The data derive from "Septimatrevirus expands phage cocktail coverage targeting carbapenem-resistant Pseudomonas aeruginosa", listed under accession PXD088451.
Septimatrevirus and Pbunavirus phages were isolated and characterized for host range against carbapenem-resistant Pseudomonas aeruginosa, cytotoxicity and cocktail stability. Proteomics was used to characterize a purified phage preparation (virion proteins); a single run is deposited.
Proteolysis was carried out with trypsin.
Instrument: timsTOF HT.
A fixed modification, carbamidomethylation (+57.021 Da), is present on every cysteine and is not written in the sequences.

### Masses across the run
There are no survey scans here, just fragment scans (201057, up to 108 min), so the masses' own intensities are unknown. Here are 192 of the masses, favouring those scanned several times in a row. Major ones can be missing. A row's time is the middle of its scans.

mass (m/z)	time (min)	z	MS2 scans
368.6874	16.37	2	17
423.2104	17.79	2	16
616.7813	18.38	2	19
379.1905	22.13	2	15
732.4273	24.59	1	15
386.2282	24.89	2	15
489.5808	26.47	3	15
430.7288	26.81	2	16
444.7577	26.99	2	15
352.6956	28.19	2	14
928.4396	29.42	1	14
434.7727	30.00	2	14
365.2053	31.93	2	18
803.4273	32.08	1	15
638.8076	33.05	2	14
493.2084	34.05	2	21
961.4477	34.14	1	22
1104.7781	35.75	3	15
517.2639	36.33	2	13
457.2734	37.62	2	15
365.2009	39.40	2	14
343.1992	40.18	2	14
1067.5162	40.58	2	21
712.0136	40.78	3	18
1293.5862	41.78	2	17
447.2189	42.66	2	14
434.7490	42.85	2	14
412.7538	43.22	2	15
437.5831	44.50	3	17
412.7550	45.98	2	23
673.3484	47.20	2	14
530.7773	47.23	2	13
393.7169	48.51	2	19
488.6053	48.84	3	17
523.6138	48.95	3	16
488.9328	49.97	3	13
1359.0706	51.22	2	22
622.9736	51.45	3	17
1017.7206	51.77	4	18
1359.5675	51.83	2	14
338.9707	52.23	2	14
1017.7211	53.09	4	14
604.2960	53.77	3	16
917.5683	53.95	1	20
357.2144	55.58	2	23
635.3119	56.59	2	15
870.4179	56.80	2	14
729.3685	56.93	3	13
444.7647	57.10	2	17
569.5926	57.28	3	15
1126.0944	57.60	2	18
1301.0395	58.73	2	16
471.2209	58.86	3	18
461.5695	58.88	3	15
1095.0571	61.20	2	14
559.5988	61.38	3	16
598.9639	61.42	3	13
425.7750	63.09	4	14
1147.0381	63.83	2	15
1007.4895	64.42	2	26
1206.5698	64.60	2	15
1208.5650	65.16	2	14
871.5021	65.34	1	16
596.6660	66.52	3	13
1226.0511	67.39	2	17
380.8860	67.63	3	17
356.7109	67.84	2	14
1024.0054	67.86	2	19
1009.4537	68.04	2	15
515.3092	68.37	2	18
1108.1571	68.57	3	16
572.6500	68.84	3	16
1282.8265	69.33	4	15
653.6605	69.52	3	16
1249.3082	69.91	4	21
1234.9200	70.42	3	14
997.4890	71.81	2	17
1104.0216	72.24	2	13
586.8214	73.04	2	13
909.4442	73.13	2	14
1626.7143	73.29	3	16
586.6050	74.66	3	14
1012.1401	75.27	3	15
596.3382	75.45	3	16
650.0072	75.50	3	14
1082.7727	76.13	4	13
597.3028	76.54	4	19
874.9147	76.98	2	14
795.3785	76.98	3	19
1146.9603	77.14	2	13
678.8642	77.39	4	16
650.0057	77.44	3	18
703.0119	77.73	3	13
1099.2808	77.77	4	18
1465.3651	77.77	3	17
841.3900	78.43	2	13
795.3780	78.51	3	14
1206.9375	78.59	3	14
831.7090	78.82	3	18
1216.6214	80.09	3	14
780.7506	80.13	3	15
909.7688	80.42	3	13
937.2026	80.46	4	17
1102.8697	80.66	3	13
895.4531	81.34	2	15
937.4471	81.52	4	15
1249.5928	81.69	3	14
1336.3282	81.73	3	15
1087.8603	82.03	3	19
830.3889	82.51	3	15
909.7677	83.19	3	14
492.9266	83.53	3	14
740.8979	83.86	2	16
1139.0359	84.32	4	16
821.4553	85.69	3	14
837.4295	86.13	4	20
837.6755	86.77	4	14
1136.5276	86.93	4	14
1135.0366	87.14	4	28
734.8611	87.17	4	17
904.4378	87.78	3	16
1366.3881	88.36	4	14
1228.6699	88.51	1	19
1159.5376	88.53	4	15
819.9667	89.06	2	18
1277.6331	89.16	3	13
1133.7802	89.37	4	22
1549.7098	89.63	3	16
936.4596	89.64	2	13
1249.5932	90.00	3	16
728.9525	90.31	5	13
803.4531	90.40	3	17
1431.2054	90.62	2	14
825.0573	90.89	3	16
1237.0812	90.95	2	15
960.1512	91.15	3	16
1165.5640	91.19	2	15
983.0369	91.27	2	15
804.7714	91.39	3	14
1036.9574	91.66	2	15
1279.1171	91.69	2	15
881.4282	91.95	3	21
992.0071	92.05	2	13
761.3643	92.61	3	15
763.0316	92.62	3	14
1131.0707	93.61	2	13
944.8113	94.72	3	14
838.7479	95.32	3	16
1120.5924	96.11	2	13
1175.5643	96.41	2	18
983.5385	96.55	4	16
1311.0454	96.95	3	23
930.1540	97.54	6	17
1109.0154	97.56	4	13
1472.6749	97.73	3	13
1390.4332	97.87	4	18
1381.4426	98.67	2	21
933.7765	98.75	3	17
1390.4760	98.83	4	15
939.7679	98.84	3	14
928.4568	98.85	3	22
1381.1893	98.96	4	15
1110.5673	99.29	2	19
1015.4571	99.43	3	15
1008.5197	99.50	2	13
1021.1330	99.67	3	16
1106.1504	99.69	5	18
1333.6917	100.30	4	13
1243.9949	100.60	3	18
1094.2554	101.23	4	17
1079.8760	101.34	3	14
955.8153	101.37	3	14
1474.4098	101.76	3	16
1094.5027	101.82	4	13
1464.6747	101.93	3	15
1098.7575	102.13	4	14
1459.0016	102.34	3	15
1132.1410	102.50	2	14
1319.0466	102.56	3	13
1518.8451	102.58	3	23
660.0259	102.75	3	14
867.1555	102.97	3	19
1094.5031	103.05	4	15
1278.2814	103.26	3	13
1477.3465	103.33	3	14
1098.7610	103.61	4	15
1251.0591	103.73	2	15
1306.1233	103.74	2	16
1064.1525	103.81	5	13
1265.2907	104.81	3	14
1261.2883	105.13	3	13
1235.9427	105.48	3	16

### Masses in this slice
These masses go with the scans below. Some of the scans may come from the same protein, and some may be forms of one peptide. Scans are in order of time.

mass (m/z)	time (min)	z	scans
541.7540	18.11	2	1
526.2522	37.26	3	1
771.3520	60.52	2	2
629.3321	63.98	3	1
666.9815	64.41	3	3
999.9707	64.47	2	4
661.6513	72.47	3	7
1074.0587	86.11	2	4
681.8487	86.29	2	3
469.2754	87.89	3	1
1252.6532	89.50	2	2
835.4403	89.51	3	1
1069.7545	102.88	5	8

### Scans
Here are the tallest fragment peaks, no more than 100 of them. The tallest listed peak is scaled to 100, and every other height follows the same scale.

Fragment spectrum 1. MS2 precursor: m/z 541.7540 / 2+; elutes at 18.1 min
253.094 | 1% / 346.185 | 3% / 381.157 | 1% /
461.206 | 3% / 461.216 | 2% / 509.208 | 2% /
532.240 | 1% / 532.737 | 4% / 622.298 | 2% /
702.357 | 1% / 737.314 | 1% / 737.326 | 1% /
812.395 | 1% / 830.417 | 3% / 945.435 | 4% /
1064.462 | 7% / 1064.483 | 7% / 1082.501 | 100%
Top hit: HDQQLDGNR
How sure: firm
Other candidates: none
Peak identities: y3 346.185; y4 461.216; y6 702.357; y7 830.417; y8 945.435; b2 253.094; b3 381.157; b4 509.208; b5 622.298; b6 737.326; prec 1082.501

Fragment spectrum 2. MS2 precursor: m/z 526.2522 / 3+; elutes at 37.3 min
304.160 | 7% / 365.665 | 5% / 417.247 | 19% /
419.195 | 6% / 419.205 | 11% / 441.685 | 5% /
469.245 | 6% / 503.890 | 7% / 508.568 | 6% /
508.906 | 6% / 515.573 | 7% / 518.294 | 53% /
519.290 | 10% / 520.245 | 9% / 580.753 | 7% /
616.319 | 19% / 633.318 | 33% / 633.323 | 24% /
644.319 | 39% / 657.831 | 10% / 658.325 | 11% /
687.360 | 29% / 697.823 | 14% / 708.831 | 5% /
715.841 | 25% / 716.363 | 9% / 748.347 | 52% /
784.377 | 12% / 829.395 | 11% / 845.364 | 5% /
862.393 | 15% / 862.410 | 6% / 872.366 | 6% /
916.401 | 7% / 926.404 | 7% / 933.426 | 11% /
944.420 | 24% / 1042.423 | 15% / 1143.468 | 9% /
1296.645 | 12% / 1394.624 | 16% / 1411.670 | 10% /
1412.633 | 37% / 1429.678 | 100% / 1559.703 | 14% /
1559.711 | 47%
Top hit: FDRPQANDDTLER
How sure: firm
Other candidates: none
Peak identities: y2 304.160; y3 417.247; y4 518.294; y5 633.318; y6 748.347; y7 862.393; y8 933.426; y11^2+ 657.831; y12 1429.678; b3 419.205; b5 644.319; b7 829.395; b8 944.420; b10^2+ 580.753; y7-17 845.364; y8-17 916.401; y11-18 1296.645; y12-18 1411.670; y12-17 1412.633; b8-18 926.404; b9-17 1042.423; b10-17 1143.468; a5 616.319; prec-18^3+ 520.245

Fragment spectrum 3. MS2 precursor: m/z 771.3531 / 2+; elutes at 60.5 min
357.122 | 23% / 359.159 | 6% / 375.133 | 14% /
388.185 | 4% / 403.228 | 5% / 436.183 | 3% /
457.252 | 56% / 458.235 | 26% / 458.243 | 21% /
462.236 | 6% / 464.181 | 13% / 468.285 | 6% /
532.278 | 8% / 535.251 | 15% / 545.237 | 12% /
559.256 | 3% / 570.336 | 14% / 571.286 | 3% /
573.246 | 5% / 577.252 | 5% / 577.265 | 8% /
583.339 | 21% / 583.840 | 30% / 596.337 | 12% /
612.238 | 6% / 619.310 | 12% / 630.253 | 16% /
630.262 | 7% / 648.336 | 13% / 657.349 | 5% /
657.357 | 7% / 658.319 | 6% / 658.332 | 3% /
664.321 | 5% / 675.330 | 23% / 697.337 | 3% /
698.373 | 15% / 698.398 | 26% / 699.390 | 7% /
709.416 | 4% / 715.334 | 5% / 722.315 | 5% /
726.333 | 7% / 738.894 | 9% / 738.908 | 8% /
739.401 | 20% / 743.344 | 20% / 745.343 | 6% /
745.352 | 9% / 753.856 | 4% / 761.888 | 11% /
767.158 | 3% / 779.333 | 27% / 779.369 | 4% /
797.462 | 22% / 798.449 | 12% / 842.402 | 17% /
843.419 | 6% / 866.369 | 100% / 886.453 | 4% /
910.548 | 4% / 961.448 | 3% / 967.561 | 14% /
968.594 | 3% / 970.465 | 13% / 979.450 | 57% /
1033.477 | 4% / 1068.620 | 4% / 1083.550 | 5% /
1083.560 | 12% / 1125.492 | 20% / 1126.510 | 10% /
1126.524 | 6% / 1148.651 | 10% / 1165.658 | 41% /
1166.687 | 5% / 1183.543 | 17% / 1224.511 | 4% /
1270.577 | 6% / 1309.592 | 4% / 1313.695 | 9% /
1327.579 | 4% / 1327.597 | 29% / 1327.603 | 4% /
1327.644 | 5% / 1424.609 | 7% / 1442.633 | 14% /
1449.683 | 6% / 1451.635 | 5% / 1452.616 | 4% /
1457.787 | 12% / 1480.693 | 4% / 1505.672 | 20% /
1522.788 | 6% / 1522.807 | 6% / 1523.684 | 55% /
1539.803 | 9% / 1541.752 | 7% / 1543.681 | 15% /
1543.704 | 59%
Top hit: VDGSGFLSCSELDR
How sure: firm
Other candidates: none
Peak identities: y3 403.228; y4 532.278; y5 619.310; y6 779.333; y7 866.369; y8 979.450; y9 1126.524; y10 1183.543; y11 1270.577; y12 1327.597; y13 1442.633; b4 359.159; y8-18 961.448; y12-18 1309.592; y13-18 1424.609; b6-18 545.237; b7-18 658.319; b8-18 745.352

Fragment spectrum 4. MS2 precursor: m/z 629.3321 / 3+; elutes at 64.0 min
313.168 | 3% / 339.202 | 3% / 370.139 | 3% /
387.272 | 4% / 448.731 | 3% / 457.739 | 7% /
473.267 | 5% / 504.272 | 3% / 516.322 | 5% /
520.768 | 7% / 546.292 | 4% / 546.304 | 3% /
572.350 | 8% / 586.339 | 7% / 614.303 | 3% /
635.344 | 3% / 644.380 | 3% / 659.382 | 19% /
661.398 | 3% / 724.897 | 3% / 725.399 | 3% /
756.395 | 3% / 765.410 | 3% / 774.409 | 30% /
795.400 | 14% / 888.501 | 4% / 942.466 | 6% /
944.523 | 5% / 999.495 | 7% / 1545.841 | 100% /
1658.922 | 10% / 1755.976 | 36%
Top hit: ILHTGN(deam)GTFGLDSGQVIR
How sure: fair
Other candidates: none
Peak identities: y3 387.272; y5 572.350; y6 659.382; y7 774.409; y9 944.523; y10^2+ 546.292; b8 795.400; b9 942.466; b10 999.495; b12^2+ 614.303; y7-18 756.395

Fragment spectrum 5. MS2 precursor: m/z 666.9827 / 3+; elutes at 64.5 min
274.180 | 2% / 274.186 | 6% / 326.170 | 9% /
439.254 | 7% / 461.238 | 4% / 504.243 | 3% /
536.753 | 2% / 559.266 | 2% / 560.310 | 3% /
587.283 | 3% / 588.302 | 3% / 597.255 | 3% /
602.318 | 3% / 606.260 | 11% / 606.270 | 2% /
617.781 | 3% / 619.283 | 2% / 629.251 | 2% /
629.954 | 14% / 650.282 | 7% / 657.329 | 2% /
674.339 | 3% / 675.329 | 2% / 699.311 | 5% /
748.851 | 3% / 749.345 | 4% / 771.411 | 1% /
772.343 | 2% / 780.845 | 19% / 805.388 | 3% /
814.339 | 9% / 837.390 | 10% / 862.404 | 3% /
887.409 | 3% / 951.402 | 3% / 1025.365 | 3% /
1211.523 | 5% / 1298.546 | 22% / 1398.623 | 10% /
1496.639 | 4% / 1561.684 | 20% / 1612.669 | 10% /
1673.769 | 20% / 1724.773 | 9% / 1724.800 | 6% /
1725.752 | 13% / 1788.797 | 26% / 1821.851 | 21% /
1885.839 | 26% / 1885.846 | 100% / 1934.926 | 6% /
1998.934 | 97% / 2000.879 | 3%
Top hit: IPDIYVSPYHYM(ox)DDVR
How sure: firm
Other candidates: none
Peak identities: y2 274.186; y4 504.243; y6 814.339; y7 951.402; y9 1211.523; y9^2+ 606.260; y10 1298.546; y11^2+ 699.311; y12^2+ 780.845; y13 1673.769; y13^2+ 837.390; y14 1788.797; y15 1885.846; b3 326.170; b4 439.254; b5 602.318; b14 1725.752; y5-64 587.283; y9-18^2+ 597.255; y12-64^2+ 748.851; y12-17^2+ 772.343; y13-64^2+ 805.388; y14-64 1724.800; y15-64 1821.851; prec 1998.934; int PDIYV 588.302

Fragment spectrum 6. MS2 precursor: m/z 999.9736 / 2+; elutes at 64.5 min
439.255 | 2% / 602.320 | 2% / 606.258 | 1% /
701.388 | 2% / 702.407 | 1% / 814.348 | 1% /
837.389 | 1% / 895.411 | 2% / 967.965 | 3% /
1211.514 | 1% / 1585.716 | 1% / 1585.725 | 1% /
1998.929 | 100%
Same neutral mass as scan 5, at another charge and at about the same time. Recurring here: scan 5's b4, b5, y6, y9, y9^2+ and y13^2+.
Top hit: IPDIYVSPYHYM(ox)DDVR
How sure: good
Other candidates: none
Peak identities: y6 814.348; y9 1211.514; y9^2+ 606.258; y13^2+ 837.389; b4 439.255; b5 602.320; b6 701.388; prec-64^2+ 967.965; prec 1998.929

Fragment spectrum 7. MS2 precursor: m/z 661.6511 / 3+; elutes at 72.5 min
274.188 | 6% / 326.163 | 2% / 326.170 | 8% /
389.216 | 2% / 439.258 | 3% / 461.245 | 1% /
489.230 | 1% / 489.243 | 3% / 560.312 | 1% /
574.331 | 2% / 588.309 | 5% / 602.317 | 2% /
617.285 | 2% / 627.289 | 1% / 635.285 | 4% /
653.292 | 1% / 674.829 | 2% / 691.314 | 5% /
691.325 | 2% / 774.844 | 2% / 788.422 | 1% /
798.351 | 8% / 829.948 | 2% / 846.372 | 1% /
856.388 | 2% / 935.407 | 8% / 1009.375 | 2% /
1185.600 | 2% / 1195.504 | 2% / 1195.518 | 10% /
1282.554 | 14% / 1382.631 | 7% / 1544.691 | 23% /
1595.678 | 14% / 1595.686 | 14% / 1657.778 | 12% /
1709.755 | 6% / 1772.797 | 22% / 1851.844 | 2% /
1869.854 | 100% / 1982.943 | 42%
Compared with scan 5, this peptide measures about 15.99 Da lighter. Recurring here: scan 5's b3, b4, b5 and y2. Moved by the same mass: scan 5's b14 to 1709.755, y6 to 798.351, y7 to 935.407, y9 to 1195.518, y10 to 1282.554.
Top hit: IPDIYVSPYHYMDDVR
How sure: firm
Other candidates: none
Peak identities: y2 274.188; y3 389.216; y5 635.285; y6 798.351; y7 935.407; y9 1195.518; y10 1282.554; y11^2+ 691.314; y12 1544.691; y13 1657.778; y14 1772.797; y15 1869.854; b3 326.170; b4 439.258; b5 602.317; b7 788.422; b10 1185.600; b11^2+ 674.829; b14 1709.755; y15-18 1851.844; b14-18^2+ 846.372; prec 1982.943; int PDIYV 588.309

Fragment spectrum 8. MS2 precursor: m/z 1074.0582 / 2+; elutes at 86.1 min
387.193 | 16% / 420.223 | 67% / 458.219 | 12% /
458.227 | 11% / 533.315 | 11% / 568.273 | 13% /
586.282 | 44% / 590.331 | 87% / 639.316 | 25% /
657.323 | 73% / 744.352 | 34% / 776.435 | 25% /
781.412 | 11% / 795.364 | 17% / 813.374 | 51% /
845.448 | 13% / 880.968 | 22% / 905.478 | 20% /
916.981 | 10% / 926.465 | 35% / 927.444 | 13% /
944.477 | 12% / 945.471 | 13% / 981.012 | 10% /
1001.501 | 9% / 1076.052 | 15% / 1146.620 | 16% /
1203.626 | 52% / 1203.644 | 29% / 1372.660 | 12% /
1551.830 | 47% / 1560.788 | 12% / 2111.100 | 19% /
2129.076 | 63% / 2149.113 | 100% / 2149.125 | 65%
Top hit: DSIAAQASSIGQLESVGLSWK
How sure: firm
Other candidates: none
Peak identities: y3 420.223; y4 533.315; y5 590.331; y7 776.435; y8 905.478; y10 1146.620; y11 1203.644; y15^2+ 781.412; y16^2+ 845.448; y17^2+ 880.968; b4 387.193; b5 458.227; b6 586.282; b7 657.323; b8 744.352; b10 944.477; b11 1001.501; b6-18 568.273; b7-18 639.316; b9-18 813.374; b10-18 926.465; b10-17 927.444

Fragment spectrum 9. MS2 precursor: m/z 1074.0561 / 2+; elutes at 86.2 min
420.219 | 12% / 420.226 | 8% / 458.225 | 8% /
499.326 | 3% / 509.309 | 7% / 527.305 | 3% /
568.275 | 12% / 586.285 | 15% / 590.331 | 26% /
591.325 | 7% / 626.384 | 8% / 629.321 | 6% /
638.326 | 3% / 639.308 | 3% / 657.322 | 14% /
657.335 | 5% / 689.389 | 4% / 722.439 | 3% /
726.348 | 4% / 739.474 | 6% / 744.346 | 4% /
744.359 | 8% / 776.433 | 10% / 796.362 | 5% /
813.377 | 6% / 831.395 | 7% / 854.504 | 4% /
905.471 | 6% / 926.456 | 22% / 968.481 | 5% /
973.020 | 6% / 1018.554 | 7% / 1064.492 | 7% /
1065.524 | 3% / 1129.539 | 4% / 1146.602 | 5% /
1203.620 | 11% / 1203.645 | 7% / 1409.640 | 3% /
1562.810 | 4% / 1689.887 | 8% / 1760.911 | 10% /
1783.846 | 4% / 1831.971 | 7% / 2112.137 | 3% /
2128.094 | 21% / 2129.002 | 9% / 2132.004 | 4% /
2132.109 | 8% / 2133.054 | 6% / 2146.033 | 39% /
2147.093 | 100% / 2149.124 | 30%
Same precursor as scan 8 and at about the same time. The peaks in common include that scan's b7, b8, y3, y5, y7, y8, y10 and y11.
Top hit: DSIAAQASSIGQLESVGLSWK
How sure: firm
Other candidates: none
Peak identities: y3 420.226; y5 590.331; y6 689.389; y7 776.433; y8 905.471; y9 1018.554; y10 1146.602; y11 1203.645; y16 1689.887; y17 1760.911; y18 1831.971; y19^2+ 973.020; b5 458.225; b6 586.285; b7 657.322; b8 744.346; b9 831.395; b12 1129.539; b6-18 568.275; b7-18 639.308; b8-18 726.348; b9-18 813.377; b10-18 926.456; prec-17^2+ 1065.524; prec 2147.093

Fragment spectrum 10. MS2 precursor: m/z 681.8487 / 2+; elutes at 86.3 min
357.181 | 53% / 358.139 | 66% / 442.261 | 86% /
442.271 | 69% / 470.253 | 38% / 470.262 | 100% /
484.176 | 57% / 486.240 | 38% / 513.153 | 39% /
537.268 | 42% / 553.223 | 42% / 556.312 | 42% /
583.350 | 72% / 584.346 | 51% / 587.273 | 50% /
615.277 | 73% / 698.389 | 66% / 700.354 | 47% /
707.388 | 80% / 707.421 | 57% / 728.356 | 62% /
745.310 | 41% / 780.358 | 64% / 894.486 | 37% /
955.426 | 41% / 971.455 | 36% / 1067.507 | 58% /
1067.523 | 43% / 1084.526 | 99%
Top hit: ALDGIINENSGLF
How sure: good
Other candidates: none
Peak identities: y5 537.268; y7 780.358; b4 357.181; b5 470.262; b6 583.350; b11 1084.526; b11-17 1067.507; a5 442.271; int NEN 358.139

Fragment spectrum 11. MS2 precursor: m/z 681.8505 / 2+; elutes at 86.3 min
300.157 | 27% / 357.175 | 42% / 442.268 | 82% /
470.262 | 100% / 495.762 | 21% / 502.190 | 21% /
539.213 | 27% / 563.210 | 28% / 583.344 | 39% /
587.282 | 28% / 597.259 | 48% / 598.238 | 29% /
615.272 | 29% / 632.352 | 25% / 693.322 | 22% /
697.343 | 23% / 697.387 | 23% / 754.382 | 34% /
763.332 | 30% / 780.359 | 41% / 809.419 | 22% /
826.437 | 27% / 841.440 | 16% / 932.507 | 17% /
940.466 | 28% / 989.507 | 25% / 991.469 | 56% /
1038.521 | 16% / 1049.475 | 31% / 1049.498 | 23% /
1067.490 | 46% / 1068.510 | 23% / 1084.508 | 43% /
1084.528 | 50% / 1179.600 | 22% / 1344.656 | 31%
The same precursor as scan 10 and at about the same time. Recurring here: that scan's b4, b5, b6, b11 and y7.
Top hit: ALDGIINENSGLF
How sure: firm
Other candidates: none
Peak identities: y7 780.359; b3 300.157; b4 357.175; b5 470.262; b6 583.344; b7 697.387; b8 826.437; b9 940.466; b11 1084.528; y7-17 763.332; y9-17 989.507; b8-17 809.419; b11-17 1067.490; b12-18 1179.600; a5 442.268

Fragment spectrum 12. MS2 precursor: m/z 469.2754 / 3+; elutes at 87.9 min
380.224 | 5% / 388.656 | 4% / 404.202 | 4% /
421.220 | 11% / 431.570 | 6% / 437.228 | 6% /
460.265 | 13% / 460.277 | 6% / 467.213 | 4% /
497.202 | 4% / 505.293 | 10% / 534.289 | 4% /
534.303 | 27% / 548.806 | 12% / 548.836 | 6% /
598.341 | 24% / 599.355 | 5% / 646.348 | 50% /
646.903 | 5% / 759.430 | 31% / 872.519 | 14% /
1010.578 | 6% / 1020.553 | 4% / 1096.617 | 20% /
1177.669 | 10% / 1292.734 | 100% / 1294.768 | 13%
Top hit: LPVSHLLWWVR
How sure: firm
Other candidates: none
Peak identities: y3 460.265; y4 646.348; y5 759.430; y5^2+ 380.224; y6 872.519; y7^2+ 505.293; y8 1096.617; y8^2+ 548.806; y9^2+ 598.341; y10 1292.734; b5 534.303; y9-18 1177.669; int PVSH 421.220

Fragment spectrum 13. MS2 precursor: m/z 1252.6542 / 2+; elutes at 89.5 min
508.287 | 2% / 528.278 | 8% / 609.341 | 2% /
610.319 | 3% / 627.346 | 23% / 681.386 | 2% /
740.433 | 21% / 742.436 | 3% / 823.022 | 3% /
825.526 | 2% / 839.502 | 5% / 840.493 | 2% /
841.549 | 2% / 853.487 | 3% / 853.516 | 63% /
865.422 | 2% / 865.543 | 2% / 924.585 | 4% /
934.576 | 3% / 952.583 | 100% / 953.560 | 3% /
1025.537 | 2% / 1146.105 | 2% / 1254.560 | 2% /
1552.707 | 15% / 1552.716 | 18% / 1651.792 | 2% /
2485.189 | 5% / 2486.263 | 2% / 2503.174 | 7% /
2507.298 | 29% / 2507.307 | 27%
Top hit: SGAQLAVLLVPTTGDDSIEEYAVR
How sure: good
Other candidates: none
Peak identities: y4 508.287; y14 1552.716; y15 1651.792; b6 528.278; b7 627.346; b8 740.433; b9 853.516; b10 952.583; b7-18 609.341; b7-17 610.319; b10-18 934.576; a9 825.526; a10 924.585

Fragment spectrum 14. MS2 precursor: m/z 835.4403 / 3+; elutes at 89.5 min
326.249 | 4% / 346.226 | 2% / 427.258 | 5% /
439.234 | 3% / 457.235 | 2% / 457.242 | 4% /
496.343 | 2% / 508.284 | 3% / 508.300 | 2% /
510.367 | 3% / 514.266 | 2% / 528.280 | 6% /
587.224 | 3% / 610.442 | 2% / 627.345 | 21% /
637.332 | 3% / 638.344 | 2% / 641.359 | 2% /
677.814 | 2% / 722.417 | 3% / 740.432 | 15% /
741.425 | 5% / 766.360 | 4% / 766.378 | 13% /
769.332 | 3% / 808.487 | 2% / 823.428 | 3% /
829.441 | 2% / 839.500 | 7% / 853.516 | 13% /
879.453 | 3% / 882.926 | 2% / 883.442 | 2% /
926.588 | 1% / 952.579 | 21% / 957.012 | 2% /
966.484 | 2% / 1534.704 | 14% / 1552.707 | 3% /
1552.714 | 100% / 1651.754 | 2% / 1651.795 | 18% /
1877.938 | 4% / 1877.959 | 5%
Same neutral mass as scan 13, in a different charge state and at about the same time. Recurring here: scan 13's b6, b7, b8, b9, b10, y4, y14 and y15.
Top hit: SGAQLAVLLVPTTGDDSIEEYAVR
How sure: firm
Other candidates: none
Peak identities: y4 508.284; y5 637.332; y6 766.378; y7 879.453; y8 966.484; y12^2+ 677.814; y14 1552.714; y15 1651.795; y16^2+ 882.926; y17 1877.959; b5 457.242; b6 528.280; b7 627.345; b8 740.432; b9 853.516; b10 952.579; y14-18 1534.704; b5-18 439.234; b8-18 722.417; prec-18^3+ 829.441

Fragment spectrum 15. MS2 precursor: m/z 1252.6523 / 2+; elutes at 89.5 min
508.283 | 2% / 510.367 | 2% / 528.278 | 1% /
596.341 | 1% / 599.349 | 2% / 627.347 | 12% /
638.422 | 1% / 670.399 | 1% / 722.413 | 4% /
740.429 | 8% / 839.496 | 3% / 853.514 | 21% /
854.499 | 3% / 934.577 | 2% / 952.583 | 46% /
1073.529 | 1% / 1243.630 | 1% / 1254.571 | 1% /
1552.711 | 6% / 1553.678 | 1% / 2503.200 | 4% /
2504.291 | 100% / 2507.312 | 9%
The same precursor as scan 13 and at about the same time. Recurring here: scan 13's b6, b7, b8, b9, b10, y4 and y14.
Top hit: SGAQLAVLLVPTTGDDSIEEYAVR
How sure: good
Other candidates: none
Peak identities: y4 508.283; y14 1552.711; b6 528.278; b7 627.347; b8 740.429; b9 853.514; b10 952.583; b8-18 722.413; b10-18 934.577; a7 599.349; prec 2504.291

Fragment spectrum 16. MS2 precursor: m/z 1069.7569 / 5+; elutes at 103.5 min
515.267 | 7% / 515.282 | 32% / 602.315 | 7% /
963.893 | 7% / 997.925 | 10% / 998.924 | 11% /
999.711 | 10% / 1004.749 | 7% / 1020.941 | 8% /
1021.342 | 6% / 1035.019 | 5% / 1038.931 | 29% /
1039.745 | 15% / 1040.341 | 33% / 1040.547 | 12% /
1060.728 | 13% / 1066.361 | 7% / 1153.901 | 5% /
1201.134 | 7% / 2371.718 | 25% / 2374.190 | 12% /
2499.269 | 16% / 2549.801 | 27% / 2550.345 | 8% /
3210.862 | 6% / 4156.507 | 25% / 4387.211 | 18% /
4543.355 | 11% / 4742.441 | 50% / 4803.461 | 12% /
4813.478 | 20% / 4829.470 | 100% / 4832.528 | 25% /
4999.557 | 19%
Top hit: unidentified

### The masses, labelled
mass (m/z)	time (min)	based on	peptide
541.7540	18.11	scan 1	HDQQLDGNR
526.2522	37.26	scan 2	FDRPQANDDTLER
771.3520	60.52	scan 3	VDGSGFLSCSELDR
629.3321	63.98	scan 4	ILHTGN(deam)GTFGLDSGQVIR (uncertain)
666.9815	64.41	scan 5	IPDIYVSPYHYM(ox)DDVR
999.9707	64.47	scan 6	IPDIYVSPYHYM(ox)DDVR
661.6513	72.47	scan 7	IPDIYVSPYHYMDDVR
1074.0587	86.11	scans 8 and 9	DSIAAQASSIGQLESVGLSWK
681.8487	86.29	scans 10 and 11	ALDGIINENSGLF
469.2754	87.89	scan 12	LPVSHLLWWVR
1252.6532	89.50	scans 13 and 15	SGAQLAVLLVPTTGDDSIEEYAVR
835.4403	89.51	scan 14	SGAQLAVLLVPTTGDDSIEEYAVR
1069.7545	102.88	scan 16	not assigned